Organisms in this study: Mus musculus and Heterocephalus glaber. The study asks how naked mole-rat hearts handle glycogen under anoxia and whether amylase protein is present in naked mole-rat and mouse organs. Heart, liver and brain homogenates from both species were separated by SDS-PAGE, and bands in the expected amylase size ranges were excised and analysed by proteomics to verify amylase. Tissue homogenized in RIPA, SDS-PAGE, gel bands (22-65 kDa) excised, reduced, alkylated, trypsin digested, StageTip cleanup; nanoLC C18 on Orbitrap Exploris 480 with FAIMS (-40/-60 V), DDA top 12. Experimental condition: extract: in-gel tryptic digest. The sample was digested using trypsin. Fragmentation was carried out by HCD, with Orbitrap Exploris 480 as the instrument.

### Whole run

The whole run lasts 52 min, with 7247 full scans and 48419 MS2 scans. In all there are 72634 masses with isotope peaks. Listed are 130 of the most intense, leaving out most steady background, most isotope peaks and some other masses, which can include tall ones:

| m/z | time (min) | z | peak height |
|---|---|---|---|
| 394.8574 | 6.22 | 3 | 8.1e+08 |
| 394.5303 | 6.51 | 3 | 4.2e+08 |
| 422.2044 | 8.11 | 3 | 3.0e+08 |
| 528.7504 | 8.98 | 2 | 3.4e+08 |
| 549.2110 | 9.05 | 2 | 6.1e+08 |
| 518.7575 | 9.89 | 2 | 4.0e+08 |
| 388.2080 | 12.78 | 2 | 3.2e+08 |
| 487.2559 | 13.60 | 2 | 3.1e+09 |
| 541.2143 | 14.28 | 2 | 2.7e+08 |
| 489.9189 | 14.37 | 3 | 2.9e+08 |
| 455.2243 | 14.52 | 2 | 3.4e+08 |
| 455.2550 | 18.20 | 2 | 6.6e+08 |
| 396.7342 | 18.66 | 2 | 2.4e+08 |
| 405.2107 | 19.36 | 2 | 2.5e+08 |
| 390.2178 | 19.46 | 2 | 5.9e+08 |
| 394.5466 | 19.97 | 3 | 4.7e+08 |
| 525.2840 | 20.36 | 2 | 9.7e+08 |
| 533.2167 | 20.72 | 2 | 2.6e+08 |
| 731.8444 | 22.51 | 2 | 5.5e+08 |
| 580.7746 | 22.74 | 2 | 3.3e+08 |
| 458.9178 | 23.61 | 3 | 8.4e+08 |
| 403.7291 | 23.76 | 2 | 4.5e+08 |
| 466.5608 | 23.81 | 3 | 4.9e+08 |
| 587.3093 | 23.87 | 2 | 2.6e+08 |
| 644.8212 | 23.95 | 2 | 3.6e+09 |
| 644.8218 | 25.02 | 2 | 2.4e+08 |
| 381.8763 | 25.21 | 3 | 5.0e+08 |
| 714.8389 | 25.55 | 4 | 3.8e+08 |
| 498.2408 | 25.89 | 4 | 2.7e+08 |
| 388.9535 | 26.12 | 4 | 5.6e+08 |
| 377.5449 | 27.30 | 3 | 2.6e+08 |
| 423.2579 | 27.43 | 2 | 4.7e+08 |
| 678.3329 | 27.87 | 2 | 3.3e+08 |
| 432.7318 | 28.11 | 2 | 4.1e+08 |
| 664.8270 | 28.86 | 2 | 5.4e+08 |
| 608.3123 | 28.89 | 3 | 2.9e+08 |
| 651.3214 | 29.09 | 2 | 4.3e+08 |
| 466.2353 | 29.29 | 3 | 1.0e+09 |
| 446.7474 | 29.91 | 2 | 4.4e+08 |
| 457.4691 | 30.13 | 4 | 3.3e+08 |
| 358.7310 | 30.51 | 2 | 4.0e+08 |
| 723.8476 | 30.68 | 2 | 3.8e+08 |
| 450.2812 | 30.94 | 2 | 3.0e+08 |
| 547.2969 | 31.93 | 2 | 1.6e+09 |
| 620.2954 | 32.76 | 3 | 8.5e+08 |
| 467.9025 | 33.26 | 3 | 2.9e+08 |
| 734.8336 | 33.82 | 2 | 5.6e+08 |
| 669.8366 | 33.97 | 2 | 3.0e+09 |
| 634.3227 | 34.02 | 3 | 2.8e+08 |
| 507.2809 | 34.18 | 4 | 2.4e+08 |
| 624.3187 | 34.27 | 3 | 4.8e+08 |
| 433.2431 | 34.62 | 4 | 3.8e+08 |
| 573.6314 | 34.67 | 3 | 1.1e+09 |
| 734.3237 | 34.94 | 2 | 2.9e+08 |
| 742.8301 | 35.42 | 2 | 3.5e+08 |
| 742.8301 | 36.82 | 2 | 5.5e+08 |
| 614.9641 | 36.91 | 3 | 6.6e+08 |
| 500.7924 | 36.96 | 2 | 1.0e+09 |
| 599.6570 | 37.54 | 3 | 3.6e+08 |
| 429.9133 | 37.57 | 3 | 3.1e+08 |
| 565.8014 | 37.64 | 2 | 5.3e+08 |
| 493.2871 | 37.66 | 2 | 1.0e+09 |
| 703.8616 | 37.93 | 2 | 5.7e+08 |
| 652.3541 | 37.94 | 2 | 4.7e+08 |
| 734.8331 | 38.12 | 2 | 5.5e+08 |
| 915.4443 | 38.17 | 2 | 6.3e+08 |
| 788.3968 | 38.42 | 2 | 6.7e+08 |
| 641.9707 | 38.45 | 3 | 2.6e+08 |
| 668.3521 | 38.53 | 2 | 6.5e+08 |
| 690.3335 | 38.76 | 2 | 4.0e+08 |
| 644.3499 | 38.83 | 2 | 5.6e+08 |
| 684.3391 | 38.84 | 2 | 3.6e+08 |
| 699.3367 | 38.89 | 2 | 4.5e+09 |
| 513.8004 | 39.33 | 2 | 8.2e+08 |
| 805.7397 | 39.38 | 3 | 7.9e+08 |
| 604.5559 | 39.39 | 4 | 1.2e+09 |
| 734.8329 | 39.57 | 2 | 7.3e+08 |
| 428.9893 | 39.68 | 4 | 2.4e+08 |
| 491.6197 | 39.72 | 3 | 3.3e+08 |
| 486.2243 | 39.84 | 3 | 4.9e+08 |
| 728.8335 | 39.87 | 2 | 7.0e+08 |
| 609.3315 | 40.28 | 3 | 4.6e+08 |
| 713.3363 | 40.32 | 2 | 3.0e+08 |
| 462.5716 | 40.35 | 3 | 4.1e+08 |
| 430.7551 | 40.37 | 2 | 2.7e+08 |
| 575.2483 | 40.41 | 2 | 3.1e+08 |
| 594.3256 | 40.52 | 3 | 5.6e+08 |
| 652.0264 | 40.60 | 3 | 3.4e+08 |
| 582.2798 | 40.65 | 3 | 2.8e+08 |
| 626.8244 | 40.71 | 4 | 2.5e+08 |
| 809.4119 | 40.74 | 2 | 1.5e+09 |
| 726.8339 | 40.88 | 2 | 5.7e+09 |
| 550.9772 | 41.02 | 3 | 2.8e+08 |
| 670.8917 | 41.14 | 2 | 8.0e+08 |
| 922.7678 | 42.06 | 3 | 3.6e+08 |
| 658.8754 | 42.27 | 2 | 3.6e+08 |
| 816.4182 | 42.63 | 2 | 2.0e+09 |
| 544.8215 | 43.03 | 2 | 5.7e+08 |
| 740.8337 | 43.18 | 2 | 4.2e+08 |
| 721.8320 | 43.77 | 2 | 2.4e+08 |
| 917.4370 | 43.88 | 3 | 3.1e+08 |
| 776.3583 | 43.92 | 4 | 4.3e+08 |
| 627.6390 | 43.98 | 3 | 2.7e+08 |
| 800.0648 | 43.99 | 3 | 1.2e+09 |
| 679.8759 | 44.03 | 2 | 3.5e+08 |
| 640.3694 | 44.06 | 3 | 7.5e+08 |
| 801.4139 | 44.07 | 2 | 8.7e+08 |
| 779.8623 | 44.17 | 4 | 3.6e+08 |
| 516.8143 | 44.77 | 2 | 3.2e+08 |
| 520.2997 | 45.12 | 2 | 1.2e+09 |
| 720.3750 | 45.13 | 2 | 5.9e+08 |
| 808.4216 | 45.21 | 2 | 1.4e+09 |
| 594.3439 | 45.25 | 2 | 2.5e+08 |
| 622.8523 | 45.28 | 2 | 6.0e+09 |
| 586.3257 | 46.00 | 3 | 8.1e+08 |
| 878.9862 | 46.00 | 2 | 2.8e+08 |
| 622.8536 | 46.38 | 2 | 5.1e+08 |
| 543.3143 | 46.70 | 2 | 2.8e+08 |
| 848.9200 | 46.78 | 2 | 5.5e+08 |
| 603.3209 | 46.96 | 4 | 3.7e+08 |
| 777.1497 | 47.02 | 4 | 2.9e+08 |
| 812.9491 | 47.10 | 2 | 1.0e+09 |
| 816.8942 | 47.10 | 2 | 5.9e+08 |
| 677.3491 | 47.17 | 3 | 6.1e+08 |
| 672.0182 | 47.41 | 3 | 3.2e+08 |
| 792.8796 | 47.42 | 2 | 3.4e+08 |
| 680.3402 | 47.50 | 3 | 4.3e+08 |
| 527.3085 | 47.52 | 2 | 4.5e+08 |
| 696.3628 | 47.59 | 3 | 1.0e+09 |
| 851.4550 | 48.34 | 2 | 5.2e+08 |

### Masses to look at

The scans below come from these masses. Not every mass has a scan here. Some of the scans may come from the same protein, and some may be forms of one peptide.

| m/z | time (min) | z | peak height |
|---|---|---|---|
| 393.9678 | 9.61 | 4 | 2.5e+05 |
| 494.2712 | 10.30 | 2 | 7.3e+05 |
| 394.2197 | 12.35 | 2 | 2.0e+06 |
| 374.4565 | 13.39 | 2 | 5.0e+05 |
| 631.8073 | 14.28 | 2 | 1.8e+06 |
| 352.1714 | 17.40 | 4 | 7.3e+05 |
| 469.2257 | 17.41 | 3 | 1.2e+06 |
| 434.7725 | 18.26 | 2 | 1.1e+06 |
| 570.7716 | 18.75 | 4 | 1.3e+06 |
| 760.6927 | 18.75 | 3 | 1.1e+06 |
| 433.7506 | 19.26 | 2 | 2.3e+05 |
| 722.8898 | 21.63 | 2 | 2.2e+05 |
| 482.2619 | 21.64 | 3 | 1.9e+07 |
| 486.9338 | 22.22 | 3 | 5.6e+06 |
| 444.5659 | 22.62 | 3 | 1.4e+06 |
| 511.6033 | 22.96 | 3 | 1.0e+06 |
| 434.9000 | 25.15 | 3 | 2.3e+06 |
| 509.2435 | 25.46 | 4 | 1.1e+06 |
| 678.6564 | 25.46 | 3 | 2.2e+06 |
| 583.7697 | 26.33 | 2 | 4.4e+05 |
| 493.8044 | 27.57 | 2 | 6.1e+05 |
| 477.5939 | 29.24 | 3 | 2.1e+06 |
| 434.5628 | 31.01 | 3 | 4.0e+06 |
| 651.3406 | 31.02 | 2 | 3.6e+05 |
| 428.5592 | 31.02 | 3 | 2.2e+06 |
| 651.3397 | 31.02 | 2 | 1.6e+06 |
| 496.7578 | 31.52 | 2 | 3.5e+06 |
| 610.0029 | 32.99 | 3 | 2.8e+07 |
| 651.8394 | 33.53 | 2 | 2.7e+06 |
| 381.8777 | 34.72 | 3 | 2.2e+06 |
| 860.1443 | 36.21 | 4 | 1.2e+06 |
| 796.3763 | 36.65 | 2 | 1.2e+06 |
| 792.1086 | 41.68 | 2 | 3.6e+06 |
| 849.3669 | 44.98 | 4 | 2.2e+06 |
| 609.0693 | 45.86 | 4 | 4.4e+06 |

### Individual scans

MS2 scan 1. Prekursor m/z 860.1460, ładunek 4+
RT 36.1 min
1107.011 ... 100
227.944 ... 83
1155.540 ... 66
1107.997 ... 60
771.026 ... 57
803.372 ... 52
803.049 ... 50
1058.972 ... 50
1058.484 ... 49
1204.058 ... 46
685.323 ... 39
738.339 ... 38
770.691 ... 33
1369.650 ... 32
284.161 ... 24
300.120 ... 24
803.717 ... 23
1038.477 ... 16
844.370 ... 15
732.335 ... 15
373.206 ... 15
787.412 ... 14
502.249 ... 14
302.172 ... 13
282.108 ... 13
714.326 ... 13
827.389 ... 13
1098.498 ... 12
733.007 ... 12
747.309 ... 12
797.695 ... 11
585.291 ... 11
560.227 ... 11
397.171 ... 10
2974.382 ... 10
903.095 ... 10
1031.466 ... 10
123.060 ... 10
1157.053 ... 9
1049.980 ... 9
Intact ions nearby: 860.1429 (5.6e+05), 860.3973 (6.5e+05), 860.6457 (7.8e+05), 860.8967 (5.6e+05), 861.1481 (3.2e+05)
Best hit: STLAETEPSDPPPPYSDFHPNNQESTLSHSR
Estimated probability: 90%
Source protein: BRISC complex subunit Abraxas 2 (Abraxas2, Q3TCJ1, Mus musculus)
Fragment assignments: internal PSD-H2O 282.108, b3-H2O 284.161, internal PSD 300.120, b3 302.172, b4 373.206, internal PSDP 397.171, b5 502.249, b6-H2O 585.291, y12 2+ 685.323, b7-H2O 714.326, b7 732.335, y19 3+ 738.339, internal PYSDFH 747.309, y20 3+ 770.691, y20 3+ isotope 771.026, y7 787.412, y21 3+ 803.049, y14 2+ 827.389, b10 1031.466, y18-NH3 2+ 1049.980, y18 2+ 1058.484, y19-NH3 2+ 1098.498, y19 2+ 1107.011, y20 2+ 1155.540, y21 2+ 1204.058, y12 1369.650

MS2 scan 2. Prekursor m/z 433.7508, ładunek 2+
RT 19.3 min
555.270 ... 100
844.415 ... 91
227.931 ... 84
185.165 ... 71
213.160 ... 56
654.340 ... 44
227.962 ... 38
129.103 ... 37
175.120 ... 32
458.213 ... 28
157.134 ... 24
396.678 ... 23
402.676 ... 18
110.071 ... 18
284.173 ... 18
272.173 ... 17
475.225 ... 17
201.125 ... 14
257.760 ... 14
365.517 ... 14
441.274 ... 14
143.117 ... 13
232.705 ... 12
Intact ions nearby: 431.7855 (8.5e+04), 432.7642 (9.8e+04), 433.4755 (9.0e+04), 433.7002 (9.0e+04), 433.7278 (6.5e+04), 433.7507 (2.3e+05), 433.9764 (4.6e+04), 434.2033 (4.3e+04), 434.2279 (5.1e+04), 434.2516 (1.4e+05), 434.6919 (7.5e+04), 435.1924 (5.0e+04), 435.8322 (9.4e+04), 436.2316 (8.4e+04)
Best hit: LVVPC(pam)HK
Estimated probability: 90%
Source protein: Tyrosine-protein kinase Fyn (Fyn, P39688, Mus musculus)
Fragment assignments: imm H 110.071, y1-H2O 129.103, a2 185.165, b2 213.160, y2 284.173, y3 458.213, y4 555.270, y5 654.340

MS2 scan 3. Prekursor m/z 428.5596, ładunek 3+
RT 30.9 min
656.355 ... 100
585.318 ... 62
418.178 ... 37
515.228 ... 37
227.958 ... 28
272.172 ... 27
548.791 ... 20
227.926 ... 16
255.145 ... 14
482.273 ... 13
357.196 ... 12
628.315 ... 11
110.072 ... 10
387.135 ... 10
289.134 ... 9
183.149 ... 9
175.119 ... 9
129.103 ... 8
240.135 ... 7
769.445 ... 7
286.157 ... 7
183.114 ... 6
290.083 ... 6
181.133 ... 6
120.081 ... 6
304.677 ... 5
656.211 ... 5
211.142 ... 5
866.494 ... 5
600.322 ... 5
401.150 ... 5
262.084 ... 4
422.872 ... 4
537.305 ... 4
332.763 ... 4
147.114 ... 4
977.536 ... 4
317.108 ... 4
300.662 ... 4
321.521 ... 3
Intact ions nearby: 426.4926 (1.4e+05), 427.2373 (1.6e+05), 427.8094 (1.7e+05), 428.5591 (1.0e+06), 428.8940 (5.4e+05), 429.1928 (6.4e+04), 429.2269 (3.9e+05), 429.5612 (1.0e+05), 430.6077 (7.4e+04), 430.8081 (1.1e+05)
Best hit: KC(cam)EPIAMT(-h2o)VPR
Estimated probability: 85%
Also possible: another sequence or form (15%)
Source protein: Coronin-1A (Coro1a, O89053, Mus musculus)
Fragment assignments: y1 175.119, internal T(-h2o)V 183.114, y2-NH3 255.145, internal C(cam)E-CO 262.084, y2 272.172, b2 289.134, internal C(cam)E 290.083, internal C(cam)EP 387.135, b3-NH3 401.150, b3 418.178, b4 515.228, y5 585.318, a5 600.322, b5 628.315, y6 656.355, y7 769.445, y8 866.494, y9-H2O 977.536

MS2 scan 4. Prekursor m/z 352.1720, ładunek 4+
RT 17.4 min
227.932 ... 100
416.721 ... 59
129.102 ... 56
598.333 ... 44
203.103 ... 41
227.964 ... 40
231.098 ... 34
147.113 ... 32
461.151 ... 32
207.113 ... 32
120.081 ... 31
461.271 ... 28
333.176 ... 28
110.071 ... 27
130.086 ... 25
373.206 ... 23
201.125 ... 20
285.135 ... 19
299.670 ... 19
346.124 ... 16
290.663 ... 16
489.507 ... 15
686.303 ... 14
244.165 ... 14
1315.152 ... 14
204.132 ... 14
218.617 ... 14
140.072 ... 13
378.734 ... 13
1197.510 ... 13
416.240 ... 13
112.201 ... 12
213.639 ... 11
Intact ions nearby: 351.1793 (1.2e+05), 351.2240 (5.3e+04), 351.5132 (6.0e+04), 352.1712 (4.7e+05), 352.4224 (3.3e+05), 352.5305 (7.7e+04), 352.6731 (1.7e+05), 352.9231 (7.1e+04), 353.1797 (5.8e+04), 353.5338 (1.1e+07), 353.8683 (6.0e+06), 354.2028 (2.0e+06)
Best hit: TEDDLSFHKGEK
Estimated probability: 99%
Source protein: Tyrosine-protein kinase Fyn (Fyn, P39688, Mus musculus)
Fragment assignments: imm H 110.071, imm F 120.081, y1-H2O 129.102, y1-NH3 130.086, y1 147.113, internal LS 201.125, a2 203.103, b2 231.098, internal FH 285.135, y5-H2O 2+ 290.663, y5 2+ 299.670, y3 333.176, b3 346.124, y6 2+ 373.206, y7 2+ 416.721, b4 461.151, y4 461.271, y5 598.333

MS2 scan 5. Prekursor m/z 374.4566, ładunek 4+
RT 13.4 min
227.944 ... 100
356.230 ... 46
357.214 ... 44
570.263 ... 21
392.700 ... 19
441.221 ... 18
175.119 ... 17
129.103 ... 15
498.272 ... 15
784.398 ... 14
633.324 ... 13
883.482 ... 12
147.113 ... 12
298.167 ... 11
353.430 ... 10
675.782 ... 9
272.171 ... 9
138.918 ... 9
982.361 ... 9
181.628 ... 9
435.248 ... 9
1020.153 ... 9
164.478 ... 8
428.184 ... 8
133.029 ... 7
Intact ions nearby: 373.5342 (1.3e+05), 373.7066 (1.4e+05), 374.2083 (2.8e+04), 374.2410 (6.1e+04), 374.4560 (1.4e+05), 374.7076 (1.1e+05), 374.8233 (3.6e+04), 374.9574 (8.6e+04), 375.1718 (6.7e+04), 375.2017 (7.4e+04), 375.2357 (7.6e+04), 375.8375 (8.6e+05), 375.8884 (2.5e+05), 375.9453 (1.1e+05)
Best hit: KRTEPVTLEHER
Estimated probability: 90%
Source protein: Lysophosphatidylserine lipase ABHD12 (Abhd12, Q99LR1, Mus musculus)
Fragment assignments: y1 175.119, b5-NH3 2+ 298.167, y6 2+ 392.700, y3 441.221, b4-NH3 498.272, y4 570.263, y6 784.398

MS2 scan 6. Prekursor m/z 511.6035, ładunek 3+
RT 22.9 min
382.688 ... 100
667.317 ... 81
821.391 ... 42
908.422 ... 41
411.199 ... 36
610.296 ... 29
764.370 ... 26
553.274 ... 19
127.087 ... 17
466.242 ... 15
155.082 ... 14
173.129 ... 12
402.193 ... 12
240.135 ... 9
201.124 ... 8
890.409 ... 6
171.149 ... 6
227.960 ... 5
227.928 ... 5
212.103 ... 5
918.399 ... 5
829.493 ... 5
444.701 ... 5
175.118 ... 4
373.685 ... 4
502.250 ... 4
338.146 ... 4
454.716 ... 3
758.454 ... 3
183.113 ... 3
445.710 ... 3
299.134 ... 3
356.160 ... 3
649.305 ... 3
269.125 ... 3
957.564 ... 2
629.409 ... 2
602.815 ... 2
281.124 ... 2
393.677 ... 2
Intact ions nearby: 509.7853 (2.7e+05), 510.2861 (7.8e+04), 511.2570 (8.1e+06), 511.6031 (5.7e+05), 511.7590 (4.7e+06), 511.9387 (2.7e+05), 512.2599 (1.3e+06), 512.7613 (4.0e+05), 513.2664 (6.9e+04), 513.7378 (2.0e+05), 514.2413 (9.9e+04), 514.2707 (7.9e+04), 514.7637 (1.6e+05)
Best hit: VVESC(cam)QAEVNKLR with an M+1 precursor
Estimated probability: 90%
Source protein: BRISC complex subunit Abraxas 2 (Abraxas2, Q3TCJ1, Mus musculus)
Fragment assignments: a2 171.149, y1 175.118, y10 2+ 602.815, y5 629.409, y6 758.454, y7 829.493, y8 957.564

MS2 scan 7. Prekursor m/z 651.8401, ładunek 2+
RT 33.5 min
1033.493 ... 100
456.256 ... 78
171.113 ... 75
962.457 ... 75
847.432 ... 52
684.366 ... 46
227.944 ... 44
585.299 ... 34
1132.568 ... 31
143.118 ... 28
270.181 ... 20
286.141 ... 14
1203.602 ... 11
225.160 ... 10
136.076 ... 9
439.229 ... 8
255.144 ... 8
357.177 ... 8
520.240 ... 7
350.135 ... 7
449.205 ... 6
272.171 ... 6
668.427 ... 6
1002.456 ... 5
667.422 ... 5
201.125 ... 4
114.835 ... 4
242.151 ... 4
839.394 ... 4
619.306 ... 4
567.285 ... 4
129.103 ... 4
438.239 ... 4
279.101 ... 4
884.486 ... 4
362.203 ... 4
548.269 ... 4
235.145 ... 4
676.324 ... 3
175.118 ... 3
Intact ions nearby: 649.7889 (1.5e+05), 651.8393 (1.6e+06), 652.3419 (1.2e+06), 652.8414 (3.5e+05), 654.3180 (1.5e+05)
Best hit: VAVADYVEPSPR
Estimated probability: 99%
Source protein: Thioredoxin reductase 2, mitochondrial (Txnrd2, Q9JLT4, Mus musculus)
Fragment assignments: imm Y 136.076, a2 143.118, b2 171.113, y1 175.118, internal AVA 242.151, y2-NH3 255.144, b3 270.181, y2 272.171, internal VAD 286.141, internal ADY 350.135, internal AVAD 357.177, b5-H2O 438.239, y4-NH3 439.229, internal VADY 449.205, y4 456.256, y5-H2O 567.285, y5 585.299, b6 619.306, y6 684.366, y8 962.457, y9 1033.493, y10 1132.568, y11 1203.602

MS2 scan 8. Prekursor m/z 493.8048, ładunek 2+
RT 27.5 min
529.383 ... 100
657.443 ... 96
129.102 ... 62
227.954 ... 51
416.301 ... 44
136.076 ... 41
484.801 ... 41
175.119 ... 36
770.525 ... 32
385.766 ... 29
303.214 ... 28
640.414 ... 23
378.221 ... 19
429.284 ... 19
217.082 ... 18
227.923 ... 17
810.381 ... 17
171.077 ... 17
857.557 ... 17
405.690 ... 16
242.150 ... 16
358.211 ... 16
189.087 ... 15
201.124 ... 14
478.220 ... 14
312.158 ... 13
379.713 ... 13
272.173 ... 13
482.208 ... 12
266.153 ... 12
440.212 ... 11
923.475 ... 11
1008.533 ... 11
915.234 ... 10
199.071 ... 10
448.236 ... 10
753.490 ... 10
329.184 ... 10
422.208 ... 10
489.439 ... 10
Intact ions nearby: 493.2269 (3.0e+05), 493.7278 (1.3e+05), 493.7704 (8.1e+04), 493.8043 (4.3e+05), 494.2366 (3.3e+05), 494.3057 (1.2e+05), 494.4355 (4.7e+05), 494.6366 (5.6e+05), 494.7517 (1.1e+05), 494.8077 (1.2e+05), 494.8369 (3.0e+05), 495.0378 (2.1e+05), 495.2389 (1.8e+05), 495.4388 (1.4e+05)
Best hit: ESLQLIKR
Estimated probability: 99%
Source protein: Tyrosine-protein kinase Fyn (Fyn, P39688, Mus musculus)
Fragment assignments: y1 175.119, a2 189.087, b2-H2O 199.071, internal SL 201.124, b2 217.082, internal LQ 242.150, y2 303.214, b3-H2O 312.158, internal SLQ 329.184, y6 2+ 385.766, y3 416.301, y7 2+ 429.284, b4-H2O 440.212, precursor-H2O 2+ 484.801, y4 529.383, y5-NH3 640.414, y5 657.443, y6 770.525, y7 857.557

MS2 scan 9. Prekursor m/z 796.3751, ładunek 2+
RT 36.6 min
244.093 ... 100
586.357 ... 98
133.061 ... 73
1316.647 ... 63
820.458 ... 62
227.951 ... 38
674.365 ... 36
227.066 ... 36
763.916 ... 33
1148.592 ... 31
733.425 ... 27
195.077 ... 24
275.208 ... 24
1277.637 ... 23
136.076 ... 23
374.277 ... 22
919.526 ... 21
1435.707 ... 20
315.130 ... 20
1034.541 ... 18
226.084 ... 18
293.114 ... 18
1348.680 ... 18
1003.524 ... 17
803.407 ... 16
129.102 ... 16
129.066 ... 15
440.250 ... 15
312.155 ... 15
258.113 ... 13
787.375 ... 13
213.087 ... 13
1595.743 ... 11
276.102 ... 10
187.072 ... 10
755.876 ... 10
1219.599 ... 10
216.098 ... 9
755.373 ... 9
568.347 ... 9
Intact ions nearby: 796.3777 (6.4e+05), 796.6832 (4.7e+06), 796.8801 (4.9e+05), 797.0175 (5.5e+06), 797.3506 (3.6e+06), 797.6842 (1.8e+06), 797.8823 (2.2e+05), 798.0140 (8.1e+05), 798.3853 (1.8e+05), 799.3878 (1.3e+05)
Best hit: QM(ox)PSESLEPAFSPR
Estimated probability: 90%
Source protein: BRISC complex subunit Abraxas 2 (Abraxas2, Q3TCJ1, Mus musculus)
Fragment assignments: b2 276.102, y6 674.365, precursor-H2O 2+ 787.375, y7 803.407, y9 1003.524, y11 1219.599, y12 1316.647
Looks chimeric with: DQAGEYEC(cam)SAENDVSFPDVKK (3+), giving b2 244.093, y2 275.208, b3 315.130, y3 374.277, y5 586.357, y6 733.425, y7 820.458, y8 919.526, y10 1148.592, y11 1277.637, y12 1348.680, y13 1435.707, y14 1595.743

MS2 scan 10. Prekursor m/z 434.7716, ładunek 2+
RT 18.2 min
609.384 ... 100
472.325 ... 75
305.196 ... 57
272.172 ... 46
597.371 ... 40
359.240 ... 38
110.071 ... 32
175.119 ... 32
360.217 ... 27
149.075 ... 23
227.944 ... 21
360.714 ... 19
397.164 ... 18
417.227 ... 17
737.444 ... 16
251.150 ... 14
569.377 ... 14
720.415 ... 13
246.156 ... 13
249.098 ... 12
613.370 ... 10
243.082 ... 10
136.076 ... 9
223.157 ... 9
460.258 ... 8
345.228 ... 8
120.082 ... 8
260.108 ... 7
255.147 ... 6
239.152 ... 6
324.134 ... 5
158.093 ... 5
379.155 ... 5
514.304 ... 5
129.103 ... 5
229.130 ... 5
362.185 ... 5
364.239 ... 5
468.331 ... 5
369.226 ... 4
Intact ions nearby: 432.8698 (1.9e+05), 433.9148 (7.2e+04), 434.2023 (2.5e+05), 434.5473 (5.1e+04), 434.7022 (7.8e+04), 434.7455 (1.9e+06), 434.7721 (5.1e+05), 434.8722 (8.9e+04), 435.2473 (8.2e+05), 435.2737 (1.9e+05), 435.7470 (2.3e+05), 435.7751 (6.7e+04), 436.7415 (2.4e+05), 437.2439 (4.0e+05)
Best hit: VRVIEPR
Estimated probability: 95%
Source protein: Coronin-1A (Coro1a, O89053, Mus musculus)
Fragment assignments: y1-NH3 158.093, y1 175.119, b2-NH3 239.152, y2-NH3 255.147, y2 272.172, b4 468.331, y4 514.304, a5 569.377, b5 597.371, y5 613.370
Looks chimeric with: MQHLIAR (2+), giving y2 246.156, b2 260.108, y3 359.240, b3 397.164, y4 472.325, y5 609.384, y6 737.444

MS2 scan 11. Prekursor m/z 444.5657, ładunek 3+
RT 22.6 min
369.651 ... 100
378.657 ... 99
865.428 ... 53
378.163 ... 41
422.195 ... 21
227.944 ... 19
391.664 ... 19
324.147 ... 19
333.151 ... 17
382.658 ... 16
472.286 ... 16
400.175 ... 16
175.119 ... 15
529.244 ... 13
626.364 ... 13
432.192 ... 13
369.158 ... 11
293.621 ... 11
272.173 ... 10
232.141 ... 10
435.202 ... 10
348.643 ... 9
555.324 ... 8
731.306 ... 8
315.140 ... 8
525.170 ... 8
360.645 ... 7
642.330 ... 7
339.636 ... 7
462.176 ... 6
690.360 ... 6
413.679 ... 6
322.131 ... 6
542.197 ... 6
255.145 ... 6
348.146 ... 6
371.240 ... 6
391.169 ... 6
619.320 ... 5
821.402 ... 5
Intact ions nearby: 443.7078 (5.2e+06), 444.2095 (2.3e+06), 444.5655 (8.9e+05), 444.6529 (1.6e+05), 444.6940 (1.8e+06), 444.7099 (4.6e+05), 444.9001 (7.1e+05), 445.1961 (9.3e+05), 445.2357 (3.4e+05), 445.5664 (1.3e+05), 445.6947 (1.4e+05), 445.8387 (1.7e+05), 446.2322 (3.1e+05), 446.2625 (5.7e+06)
Best hit: KC(pam)EPIAM(ox)TVPR
Estimated probability: 70%
Also possible: another sequence or form (30%)
Source protein: Coronin-1A (Coro1a, O89053, Mus musculus), if the peptide is right
Fragment assignments: y1 175.119, y2-NH3 255.145, y2 272.173, y3 371.240, b7-NH3 2+ 422.195, b3 432.192, y4 472.286, b4 529.244, y5-CH4SO 555.324, y5 619.320, y6-CH4SO 626.364, b5 642.330, y6 690.360

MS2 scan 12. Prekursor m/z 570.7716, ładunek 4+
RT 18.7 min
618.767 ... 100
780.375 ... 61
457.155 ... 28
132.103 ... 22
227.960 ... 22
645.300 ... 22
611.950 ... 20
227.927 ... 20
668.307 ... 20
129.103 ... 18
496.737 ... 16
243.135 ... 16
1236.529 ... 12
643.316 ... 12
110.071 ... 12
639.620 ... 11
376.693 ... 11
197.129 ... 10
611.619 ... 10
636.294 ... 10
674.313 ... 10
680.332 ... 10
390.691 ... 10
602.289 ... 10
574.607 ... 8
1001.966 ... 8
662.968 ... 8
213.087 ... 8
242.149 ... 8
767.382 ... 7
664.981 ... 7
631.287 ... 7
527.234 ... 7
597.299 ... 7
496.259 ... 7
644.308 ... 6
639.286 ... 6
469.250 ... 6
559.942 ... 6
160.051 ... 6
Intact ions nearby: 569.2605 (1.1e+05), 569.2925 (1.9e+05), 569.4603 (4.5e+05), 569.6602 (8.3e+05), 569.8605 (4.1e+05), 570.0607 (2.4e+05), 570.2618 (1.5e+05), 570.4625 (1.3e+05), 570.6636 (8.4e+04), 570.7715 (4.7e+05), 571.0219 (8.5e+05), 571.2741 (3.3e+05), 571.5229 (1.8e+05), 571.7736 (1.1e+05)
Best hit: NSRPSTHPDEDPRNTQTSQI
Estimated probability: 90%
Source protein: BRISC complex subunit Abraxas 2 (Abraxas2, Q3TCJ1, Mus musculus)
Fragment assignments: imm H 110.071, y1 132.103, internal PD 213.087, y2-H2O 242.149, y2-NH3 243.135, b7 2+ 390.691, internal PDED 457.155, internal PRNT 469.250, b9 2+ 496.737, b16 3+ 611.619, b16 3+ isotope 611.950, b11 2+ 618.767, y11-NH3 2+ 636.294, b6 643.316, b17 3+ 645.300, b18 3+ 674.313, b7 780.375, b18-H2O 2+ 1001.966, b11 1236.529

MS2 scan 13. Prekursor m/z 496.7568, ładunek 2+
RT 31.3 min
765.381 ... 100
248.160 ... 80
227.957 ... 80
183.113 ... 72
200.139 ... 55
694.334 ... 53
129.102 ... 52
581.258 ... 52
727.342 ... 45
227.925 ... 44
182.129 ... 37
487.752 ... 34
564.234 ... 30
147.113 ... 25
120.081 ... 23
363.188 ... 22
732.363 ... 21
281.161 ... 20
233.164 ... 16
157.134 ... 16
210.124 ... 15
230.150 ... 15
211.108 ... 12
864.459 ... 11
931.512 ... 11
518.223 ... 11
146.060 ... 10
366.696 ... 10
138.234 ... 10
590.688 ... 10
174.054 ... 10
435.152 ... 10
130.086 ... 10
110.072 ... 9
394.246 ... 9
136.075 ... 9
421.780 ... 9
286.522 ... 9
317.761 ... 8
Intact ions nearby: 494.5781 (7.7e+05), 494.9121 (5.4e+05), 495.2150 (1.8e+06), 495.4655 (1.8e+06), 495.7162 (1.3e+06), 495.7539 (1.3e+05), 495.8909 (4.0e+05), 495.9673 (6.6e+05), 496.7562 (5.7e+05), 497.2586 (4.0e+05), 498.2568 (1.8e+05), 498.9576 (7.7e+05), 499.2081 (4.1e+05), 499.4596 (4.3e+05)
Best hit: QVALW(diox)DTK
Estimated probability: 90%
Source protein: Coronin-1A (Coro1a, O89053, Mus musculus)
Fragment assignments: y1-H2O 129.102, y1-NH3 130.086, y1 147.113, a2 200.139, b2-H2O 210.124, b2-NH3 211.108, y2-H2O 230.150, y2 248.160, b3-H2O 281.161, y3 363.188, b4-H2O 394.246, internal W(diox)DT 435.152, precursor-H2O 2+ 487.752, internal ALW(diox)D 518.223, y4-NH3 564.234, y4 581.258, y5 694.334, b6-H2O 727.342, y6 765.381, y7 864.459

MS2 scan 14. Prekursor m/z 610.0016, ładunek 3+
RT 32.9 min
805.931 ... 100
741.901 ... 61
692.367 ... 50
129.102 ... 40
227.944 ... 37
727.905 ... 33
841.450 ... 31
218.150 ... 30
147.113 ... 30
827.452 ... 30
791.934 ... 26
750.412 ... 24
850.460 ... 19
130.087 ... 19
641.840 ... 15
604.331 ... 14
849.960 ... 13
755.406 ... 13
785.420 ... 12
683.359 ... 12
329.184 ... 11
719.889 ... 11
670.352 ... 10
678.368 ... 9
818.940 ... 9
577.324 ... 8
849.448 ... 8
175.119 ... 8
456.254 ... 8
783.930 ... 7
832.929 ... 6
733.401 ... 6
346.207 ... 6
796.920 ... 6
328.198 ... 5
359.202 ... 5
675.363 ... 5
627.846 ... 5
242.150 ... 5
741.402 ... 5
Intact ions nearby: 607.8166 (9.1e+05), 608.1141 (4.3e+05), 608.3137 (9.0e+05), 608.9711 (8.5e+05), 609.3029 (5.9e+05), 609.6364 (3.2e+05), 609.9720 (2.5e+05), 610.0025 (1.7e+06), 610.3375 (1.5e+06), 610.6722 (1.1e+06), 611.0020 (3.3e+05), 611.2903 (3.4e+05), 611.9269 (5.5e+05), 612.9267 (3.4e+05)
Best hit: LQERLDRLEETVQAK
Estimated probability: 99%
Source protein: Coronin-1A (Coro1a, O89053, Mus musculus)
Fragment assignments: y1-H2O 129.102, y1-NH3 130.087, y1 147.113, y2 218.150, b2 242.150, y3-H2O 328.198, y3-NH3 329.184, y3 346.207, b7 2+ 456.254, b9 2+ 577.324, precursor-NH3 3+ 604.331, b10 2+ 641.840, y6 675.363, b11-H2O 2+ 683.359, b11 2+ 692.367, b12 2+ 741.901, b6 755.406, y13-NH3 2+ 785.420, b13-H2O 2+ 796.920, b13 2+ 805.931, b14-NH3 2+ 832.929, b14 2+ 841.450, y14-NH3 2+ 849.448

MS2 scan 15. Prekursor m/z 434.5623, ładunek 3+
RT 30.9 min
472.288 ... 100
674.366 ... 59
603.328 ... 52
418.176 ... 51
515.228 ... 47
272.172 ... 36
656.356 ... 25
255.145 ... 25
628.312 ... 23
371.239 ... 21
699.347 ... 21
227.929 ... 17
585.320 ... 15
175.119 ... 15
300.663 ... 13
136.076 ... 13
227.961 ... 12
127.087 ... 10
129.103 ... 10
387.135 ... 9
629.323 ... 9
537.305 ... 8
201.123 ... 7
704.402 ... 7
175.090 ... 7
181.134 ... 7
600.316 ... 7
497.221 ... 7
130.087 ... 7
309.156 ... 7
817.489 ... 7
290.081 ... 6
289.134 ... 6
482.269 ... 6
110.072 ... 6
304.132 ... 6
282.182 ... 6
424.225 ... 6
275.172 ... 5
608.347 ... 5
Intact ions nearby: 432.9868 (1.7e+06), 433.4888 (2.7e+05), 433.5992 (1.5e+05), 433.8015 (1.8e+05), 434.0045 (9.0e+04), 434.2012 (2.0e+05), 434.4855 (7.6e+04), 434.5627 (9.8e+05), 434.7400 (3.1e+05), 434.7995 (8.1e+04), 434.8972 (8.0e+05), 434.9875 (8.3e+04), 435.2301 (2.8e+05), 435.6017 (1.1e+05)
Against scan 3, the neutral mass is about 18.01 Da heavier. Shared peaks include that scan's b2, b3, b4, b5, y1 and y2. Shifted by that mass: that scan's y5 to 603.328, y6 to 674.366.
Best hit: KC(cam)EPIAMTVPR
Estimated probability: 99%
Source protein: Coronin-1A (Coro1a, O89053, Mus musculus)
Fragment assignments: y1 175.119, internal TV 201.123, y2-NH3 255.145, y2 272.172, internal PIA 282.182, b2 289.134, internal C(cam)E 290.081, internal AMT 304.132, y3 371.239, internal C(cam)EP 387.135, b3 418.176, y4 472.288, b4-H2O 497.221, b4 515.228, y5-H2O 585.320, a5 600.316, y5 603.328, b5 628.312, y6-H2O 656.356, y6 674.366, b6 699.347

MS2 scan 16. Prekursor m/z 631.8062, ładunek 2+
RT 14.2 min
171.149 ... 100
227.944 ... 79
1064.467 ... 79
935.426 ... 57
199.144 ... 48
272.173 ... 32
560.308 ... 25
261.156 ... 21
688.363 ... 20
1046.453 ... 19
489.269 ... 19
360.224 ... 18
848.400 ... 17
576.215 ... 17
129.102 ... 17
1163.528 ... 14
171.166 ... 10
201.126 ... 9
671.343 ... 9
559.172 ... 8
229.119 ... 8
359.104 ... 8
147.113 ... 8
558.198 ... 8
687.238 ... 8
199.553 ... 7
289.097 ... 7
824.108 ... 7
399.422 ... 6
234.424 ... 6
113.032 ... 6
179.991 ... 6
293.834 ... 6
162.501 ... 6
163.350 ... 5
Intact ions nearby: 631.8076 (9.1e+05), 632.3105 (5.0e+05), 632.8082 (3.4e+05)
Best hit: VVESC(cam)QAEVNK
Estimated probability: 99%
Source protein: BRISC complex subunit Abraxas 2 (Abraxas2, Q3TCJ1, Mus musculus)
Fragment assignments: y1-H2O 129.102, y1 147.113, a2 171.149, b2 199.144, internal VE-CO 201.126, internal VE 229.119, y2 261.156, internal C(cam)Q 289.097, y3 360.224, y4 489.269, y5 560.308, y6-NH3 671.343, y6 688.363, y7 848.400, y8 935.426, y9-H2O 1046.453, y9 1064.467, y10 1163.528

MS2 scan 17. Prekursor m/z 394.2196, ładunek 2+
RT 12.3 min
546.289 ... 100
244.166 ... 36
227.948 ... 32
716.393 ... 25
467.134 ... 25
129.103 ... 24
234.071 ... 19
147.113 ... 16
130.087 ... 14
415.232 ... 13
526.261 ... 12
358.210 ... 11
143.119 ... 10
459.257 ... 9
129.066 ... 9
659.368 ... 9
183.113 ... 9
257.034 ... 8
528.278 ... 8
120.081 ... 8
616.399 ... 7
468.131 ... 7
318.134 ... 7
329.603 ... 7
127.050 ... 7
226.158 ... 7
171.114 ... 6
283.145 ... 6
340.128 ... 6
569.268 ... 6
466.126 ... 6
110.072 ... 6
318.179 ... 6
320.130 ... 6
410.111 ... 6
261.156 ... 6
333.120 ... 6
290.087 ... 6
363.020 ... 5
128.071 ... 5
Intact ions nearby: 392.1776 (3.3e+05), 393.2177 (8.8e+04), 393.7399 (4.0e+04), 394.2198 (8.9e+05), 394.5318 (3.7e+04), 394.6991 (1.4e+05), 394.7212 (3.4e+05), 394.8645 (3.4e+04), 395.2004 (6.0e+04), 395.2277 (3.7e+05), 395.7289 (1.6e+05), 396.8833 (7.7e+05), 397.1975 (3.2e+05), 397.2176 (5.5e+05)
Best hit: AGISTNPK
Estimated probability: 99%
Source protein: Thioredoxin reductase 2, mitochondrial (Txnrd2, Q9JLT4, Mus musculus)
Fragment assignments: b2 129.066, y1-H2O 129.103, y1-NH3 130.087, internal GI-CO 143.119, y1 147.113, internal GI 171.114, y2 244.166, y3 358.210, y4 459.257, b6-H2O 526.261, y5-H2O 528.278, y5 546.289, y6 659.368, y7 716.393

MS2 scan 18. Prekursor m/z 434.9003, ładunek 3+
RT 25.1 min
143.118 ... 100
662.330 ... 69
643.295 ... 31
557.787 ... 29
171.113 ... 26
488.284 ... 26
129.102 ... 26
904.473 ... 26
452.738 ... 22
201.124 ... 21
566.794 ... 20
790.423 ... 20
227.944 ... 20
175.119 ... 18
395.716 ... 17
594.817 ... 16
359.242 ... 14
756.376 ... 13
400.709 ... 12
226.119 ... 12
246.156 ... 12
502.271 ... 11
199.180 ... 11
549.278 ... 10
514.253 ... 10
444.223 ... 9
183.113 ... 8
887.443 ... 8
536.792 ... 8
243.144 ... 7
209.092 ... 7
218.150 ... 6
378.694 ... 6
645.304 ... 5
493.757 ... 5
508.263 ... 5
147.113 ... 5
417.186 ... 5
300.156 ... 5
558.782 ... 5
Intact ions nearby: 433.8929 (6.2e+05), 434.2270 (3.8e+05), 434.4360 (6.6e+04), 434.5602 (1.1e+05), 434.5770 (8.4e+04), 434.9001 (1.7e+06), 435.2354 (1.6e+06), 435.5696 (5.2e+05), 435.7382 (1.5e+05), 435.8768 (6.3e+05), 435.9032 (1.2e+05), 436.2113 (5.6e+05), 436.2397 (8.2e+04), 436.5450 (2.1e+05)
Best hit: GLEVNKC(pam)EIAR
Estimated probability: 90%
Source protein: Coronin-1A (Coro1a, O89053, Mus musculus)
Fragment assignments: a2 143.118, b2 171.113, y1 175.119, internal NK 243.144, y2 246.156, b3 300.156, y3 359.242, y6 2+ 395.716, y7-NH3 2+ 444.223, y7 2+ 452.738, y4 488.284, y8-NH3 2+ 493.757, y8 2+ 502.271, y9-H2O 2+ 557.787, y9 2+ 566.794, y5-NH3 645.304, y5 662.330, y6 790.423, y7-NH3 887.443, y7 904.473

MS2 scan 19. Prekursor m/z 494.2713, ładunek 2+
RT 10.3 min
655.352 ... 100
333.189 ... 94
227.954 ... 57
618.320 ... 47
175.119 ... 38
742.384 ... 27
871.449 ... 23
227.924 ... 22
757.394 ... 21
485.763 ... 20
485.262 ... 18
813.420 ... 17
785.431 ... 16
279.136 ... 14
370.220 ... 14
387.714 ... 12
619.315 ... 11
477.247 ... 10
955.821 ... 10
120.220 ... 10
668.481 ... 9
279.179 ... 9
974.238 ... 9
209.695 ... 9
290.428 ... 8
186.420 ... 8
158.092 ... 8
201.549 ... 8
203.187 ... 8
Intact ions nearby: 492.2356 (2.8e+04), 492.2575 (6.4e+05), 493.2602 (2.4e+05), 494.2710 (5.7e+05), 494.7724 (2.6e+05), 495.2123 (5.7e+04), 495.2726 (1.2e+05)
Best hit: VNRGLDSAR
Estimated probability: 98%
Source protein: Coronin-1A (Coro1a, O89053, Mus musculus)
Fragment assignments: y1-NH3 158.092, y1 175.119, y3 333.189, b3 370.220, y7 2+ 387.714, precursor-H2O 2+ 485.262, precursor-H2O 2+ isotope 485.763, y6 618.320, b6 655.352, b7 742.384, y7-NH3 757.394, a8 785.431, b8 813.420

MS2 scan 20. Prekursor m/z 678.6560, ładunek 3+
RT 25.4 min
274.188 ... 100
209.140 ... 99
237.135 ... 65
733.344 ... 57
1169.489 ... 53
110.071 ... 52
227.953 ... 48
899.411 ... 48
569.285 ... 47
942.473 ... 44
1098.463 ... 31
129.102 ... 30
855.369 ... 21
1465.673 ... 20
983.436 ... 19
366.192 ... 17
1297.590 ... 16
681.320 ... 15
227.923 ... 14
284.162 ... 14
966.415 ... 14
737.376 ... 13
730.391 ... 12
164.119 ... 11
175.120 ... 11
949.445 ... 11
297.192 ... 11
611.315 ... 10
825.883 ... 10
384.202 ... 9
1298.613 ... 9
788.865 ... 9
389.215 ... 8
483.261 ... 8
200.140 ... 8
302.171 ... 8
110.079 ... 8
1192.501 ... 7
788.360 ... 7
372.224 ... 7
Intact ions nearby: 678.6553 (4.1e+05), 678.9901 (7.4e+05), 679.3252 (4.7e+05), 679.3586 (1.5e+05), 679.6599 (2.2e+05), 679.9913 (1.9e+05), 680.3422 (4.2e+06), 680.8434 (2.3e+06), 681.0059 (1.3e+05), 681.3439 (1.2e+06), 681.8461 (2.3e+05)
Best hit: HVFGQPAKADQC(pam)YEDVR
Estimated probability: 90%
Source protein: Coronin-1A (Coro1a, O89053, Mus musculus)
Fragment assignments: imm H 110.071, y1 175.120, internal AK 200.140, a2 209.140, b2 237.135, y2 274.188, internal PAK 297.192, b3-H2O 366.192, b3 384.202, y3 389.215, internal PAKAD 483.261, b5 569.285, internal PAKADQ 611.315, y5 681.320, y12 2+ 733.344, b7 737.376, y13-H2O 2+ 788.360, y13-NH3 2+ 788.865, y14 2+ 825.883, y6 855.369, y15 2+ 899.411, y7 983.436, y8 1098.463, y9 1169.489, y10 1297.590, y12 1465.673

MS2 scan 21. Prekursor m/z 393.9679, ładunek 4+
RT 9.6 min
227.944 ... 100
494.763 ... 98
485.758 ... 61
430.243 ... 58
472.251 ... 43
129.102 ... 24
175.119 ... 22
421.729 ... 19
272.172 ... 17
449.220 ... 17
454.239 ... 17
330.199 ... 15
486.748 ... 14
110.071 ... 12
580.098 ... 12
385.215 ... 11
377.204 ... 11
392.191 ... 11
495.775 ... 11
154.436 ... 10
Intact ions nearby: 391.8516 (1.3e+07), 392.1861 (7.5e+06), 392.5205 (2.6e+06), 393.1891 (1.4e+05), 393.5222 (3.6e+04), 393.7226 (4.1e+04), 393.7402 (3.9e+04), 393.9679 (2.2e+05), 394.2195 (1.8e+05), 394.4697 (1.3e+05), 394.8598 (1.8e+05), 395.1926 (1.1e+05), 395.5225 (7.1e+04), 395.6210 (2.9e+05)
Best hit: KQQSEISAAVERAR
Estimated probability: 85%
Also possible: another sequence or form (15%)
Source protein: Protein PRRC2C (Prrc2c, Q3TLH4, Mus musculus)
Fragment assignments: y1 175.119, b3 385.215, y8-NH3 2+ 421.729, y8 2+ 430.243, b4-H2O 454.239, b4 472.251

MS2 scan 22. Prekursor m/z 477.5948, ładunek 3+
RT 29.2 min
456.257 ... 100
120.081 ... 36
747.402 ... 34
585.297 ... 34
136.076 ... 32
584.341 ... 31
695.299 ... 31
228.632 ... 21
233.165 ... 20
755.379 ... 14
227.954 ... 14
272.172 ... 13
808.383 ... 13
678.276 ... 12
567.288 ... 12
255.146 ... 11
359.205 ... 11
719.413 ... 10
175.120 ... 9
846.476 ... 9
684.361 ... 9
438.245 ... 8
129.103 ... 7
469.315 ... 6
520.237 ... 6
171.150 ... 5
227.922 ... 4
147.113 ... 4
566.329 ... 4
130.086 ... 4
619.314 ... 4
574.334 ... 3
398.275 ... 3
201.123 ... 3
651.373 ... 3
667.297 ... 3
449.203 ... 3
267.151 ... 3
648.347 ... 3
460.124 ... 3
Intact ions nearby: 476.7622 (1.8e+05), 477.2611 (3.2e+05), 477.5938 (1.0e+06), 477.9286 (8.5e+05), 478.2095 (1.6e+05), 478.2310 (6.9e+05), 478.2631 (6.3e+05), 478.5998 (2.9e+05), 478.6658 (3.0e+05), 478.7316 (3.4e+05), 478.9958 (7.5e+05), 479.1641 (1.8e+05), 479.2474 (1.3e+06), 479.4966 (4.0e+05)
Against scan 7, this peptide measures about 128.10 Da heavier. The peaks in common include scan 7's y1, y2, y4, y5 and y6. Moved by the same mass: scan 7's b3 to 398.275 (b4 here), b6 to 747.402 (b7 here).
Best hit: KVAVADYVEPSPR
Estimated probability: 99%
Source protein: Thioredoxin reductase 2, mitochondrial (Txnrd2, Q9JLT4, Mus musculus)
Fragment assignments: imm Y 136.076, y1 175.120, y4 2+ 228.632, y2-NH3 255.146, y2 272.172, y3 359.205, b4 398.275, y4-H2O 438.245, internal VADY 449.203, y4 456.257, b5 469.315, b6-H2O 566.329, y5-H2O 567.288, b6 584.341, y5 585.297, y6 684.361, a7 719.413, b7 747.402, b8 846.476

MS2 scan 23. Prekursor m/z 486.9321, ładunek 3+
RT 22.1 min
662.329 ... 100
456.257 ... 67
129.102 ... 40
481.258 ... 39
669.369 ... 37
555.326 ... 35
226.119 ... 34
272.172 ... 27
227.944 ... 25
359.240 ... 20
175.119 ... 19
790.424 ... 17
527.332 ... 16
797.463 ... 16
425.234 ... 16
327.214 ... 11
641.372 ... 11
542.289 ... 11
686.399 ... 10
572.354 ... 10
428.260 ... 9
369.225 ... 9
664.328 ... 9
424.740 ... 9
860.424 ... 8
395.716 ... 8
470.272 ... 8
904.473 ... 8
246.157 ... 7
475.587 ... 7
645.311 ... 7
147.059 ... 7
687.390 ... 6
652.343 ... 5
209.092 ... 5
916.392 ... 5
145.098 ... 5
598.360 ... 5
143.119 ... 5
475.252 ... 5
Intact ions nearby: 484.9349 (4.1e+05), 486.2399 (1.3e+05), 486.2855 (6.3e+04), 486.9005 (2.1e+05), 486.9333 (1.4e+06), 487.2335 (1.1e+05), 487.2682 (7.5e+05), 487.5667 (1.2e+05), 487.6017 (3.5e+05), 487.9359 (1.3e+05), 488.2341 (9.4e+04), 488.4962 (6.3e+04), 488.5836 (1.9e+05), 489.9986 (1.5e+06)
Against scan 18, the neutral mass is about 156.10 Da heavier. Recurring here: scan 18's y1, y2, y3, y5, y6, y6 2+ and y7. Moved by the same mass: scan 18's b2 to 327.214 (b3 here), b3 to 456.257 (b4 here).
Best hit: RGLEVNKC(cam)E(me)IAR
Estimated probability: 90%
Source protein: Coronin-1A (Coro1a, O89053, Mus musculus)
Fragment assignments: y1 175.119, y2 246.157, b3 327.214, y3 359.240, y6 2+ 395.716, a4 428.260, b4 456.257, precursor-NH3 3+ 481.258, a5 527.332, b5 555.326, a6 641.372, b6-NH3 652.343, y5 662.329, b6 669.369, y6 790.424, b7 797.463, y7 904.473

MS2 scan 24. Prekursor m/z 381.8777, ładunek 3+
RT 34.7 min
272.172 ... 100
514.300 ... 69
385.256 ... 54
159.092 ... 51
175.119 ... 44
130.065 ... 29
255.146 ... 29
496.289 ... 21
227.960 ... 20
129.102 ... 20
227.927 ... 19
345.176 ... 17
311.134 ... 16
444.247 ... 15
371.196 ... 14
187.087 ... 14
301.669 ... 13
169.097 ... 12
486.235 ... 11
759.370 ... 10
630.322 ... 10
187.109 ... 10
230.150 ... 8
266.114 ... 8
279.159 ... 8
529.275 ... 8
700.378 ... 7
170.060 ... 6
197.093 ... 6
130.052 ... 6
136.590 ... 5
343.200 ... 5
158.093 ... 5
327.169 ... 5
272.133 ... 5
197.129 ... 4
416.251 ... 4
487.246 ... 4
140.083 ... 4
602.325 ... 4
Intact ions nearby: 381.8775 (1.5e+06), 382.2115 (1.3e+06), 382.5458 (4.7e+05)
Best hit: TKDVWEIPR
Estimated probability: 99%
Source protein: Tyrosine-protein kinase Fyn (Fyn, P39688, Mus musculus)
Fragment assignments: y2 2+ 136.590, y1-NH3 158.093, imm W 159.092, y1 175.119, b2 230.150, y2-NH3 255.146, y2 272.172, b3-H2O 327.169, internal KDV 343.200, b3 345.176, y3 385.256, a4 416.251, b4 444.247, y4-H2O 496.289, y4 514.300, internal KDVW 529.275, b5 630.322, y5 700.378, b6 759.370

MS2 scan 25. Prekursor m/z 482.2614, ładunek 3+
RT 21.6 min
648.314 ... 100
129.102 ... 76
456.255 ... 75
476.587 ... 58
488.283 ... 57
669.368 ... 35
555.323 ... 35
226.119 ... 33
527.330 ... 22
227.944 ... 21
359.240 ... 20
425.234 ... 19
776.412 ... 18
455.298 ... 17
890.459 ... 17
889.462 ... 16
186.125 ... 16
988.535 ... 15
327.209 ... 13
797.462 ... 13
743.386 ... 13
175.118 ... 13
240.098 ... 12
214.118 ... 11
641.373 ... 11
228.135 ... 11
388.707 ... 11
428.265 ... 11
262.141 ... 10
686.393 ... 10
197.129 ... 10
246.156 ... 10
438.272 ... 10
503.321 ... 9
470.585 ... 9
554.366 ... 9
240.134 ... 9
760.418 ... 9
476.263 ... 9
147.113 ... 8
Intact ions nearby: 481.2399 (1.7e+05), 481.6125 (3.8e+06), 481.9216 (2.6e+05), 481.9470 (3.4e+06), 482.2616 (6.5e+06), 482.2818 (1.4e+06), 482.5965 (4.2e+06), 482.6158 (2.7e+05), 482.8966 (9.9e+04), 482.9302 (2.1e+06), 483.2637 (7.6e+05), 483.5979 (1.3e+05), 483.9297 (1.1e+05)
Compared with scan 23, the neutral mass is about 14.01 Da lighter. Shared peaks include scan 23's b3, b4, b5, b6, b7, y1, y2 and y3. Shifted by that mass, divided by the ion's charge: scan 23's y5 to 648.314, y6 to 776.412, y6 2+ to 388.707, y7 to 890.459.
Best hit: RGLEVNKC(cam)EIAR
Estimated probability: 99%
Source protein: Coronin-1A (Coro1a, O89053, Mus musculus)
Fragment assignments: y1 175.118, internal VN-CO 186.125, internal VN 214.118, y2 246.156, b3 327.209, y3 359.240, y6 2+ 388.707, a4 428.265, b4 456.255, precursor-H2O 3+ 476.263, precursor-NH3 3+ 476.587, y4 488.283, a5 527.330, b5 555.323, a6 641.373, y5 648.314, b6 669.368, y6 776.412, b7 797.462, y7 890.459
Looks chimeric with: KLNVVEQEKIDK (3+), giving y1 147.113, y2 262.141, b4 455.298, y4 503.321, b5 554.366, y6 760.418, y7 889.462, y8 988.535

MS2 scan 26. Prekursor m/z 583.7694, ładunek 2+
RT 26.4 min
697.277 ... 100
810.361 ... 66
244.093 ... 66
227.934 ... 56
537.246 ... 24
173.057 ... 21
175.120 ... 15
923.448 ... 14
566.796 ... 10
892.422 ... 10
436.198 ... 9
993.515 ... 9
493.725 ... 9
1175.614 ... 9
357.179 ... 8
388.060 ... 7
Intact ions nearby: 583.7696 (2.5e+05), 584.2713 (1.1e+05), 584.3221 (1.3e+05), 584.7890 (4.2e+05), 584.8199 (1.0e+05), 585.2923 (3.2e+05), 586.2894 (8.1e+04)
Best hit: DGALIC(cam)TSC(pam)R
Estimated probability: 75%
Also possible: another sequence or form (25%)
Source protein: Coronin-1A (Coro1a, O89053, Mus musculus), if the peptide is right
Fragment assignments: b2 173.057, y1 175.120, b3 244.093, b4 357.179, y3 436.198, y4 537.246, y5 697.277, y6 810.361, y7 923.448

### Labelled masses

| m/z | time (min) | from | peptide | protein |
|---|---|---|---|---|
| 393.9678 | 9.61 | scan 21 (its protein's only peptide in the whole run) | KQQSEISAAVERAR | Prrc2c (rests on one peptide) |
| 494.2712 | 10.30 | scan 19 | VNRGLDSAR | Coro1a |
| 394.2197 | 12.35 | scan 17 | AGISTNPK | Txnrd2 |
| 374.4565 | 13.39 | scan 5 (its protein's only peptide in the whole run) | KRTEPVTLEHER | Abhd12 (rests on one peptide) |
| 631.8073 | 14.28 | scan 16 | VVESC(cam)QAEVNK | Abraxas2 |
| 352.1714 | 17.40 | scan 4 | TEDDLSFHKGEK | Fyn |
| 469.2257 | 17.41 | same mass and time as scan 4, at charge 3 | TEDDLSFHKGEK | Fyn |
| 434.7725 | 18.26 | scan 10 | VRVIEPR | Coro1a |
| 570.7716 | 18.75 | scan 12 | NSRPSTHPDEDPRNTQTSQI | Abraxas2 |
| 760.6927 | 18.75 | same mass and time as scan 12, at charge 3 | NSRPSTHPDEDPRNTQTSQI | Abraxas2 |
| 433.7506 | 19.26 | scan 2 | LVVPC(pam)HK | Fyn |
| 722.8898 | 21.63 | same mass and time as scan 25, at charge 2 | RGLEVNKC(cam)EIAR | Coro1a |
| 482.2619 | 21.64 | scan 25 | RGLEVNKC(cam)EIAR | Coro1a |
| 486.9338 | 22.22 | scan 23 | RGLEVNKC(cam)E(me)IAR | Coro1a |
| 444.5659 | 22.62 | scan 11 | KC(pam)EPIAM(ox)TVPR (uncertain) | Coro1a, if the peptide is right |
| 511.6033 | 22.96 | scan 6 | VVESC(cam)QAEVNKLR with an M+1 precursor | Abraxas2 |
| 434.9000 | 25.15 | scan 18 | GLEVNKC(pam)EIAR | Coro1a |
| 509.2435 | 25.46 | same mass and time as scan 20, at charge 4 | HVFGQPAKADQC(pam)YEDVR | Coro1a |
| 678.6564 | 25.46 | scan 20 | HVFGQPAKADQC(pam)YEDVR | Coro1a |
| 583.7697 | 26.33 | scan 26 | DGALIC(cam)TSC(pam)R (uncertain) | Coro1a, if the peptide is right |
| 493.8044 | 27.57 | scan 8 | ESLQLIKR | Fyn |
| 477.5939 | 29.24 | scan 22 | KVAVADYVEPSPR | Txnrd2 |
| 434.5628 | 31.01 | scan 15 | KC(cam)EPIAMTVPR | Coro1a |
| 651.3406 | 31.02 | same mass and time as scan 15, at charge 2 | KC(cam)EPIAMTVPR | Coro1a |
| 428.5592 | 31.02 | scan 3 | KC(cam)EPIAMT(-h2o)VPR | Coro1a |
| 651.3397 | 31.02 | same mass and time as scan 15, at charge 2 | KC(cam)EPIAMTVPR | Coro1a |
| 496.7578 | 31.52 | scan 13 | QVALW(diox)DTK | Coro1a |
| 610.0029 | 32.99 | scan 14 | LQERLDRLEETVQAK | Coro1a |
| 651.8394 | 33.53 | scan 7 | VAVADYVEPSPR | Txnrd2 |
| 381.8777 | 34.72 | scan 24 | TKDVWEIPR | Fyn |
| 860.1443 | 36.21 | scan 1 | STLAETEPSDPPPPYSDFHPNNQESTLSHSR | Abraxas2 |
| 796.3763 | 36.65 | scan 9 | QM(ox)PSESLEPAFSPR | Abraxas2 |
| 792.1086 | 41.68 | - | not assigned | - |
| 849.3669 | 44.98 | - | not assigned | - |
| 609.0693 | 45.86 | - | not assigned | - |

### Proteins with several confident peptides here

- Scans 1, 6, 9, 12 and 16: 5 peptides of BRISC complex subunit Abraxas 2 (Abraxas2, Q3TCJ1, Mus musculus). These scans cover residues 233-245, 269-282, 294-324 and 396-415 of its 415 residues.
- Scans 2, 4, 8 and 24: 4 peptides of Tyrosine-protein kinase Fyn (Fyn, P39688, Mus musculus). These scans cover residues 97-108, 242-248 and 260-276 of its 537 residues.
- Scans 3, 10, 13, 14, 15, 18, 19, 20, 23 and 25: 8 peptides of Coronin-1A (Coro1a, O89053, Mus musculus). These scans cover residues 13-29, 200-206, 246-253, 325-336, 344-354, 406-414 and 447-461 of its 461 residues. Scans 11 and 26 may belong here too.
- Scans 7, 17 and 22: 3 peptides of Thioredoxin reductase 2, mitochondrial (Txnrd2, Q9JLT4, Mus musculus). These scans cover residues 64-76 and 330-337 of its 524 residues.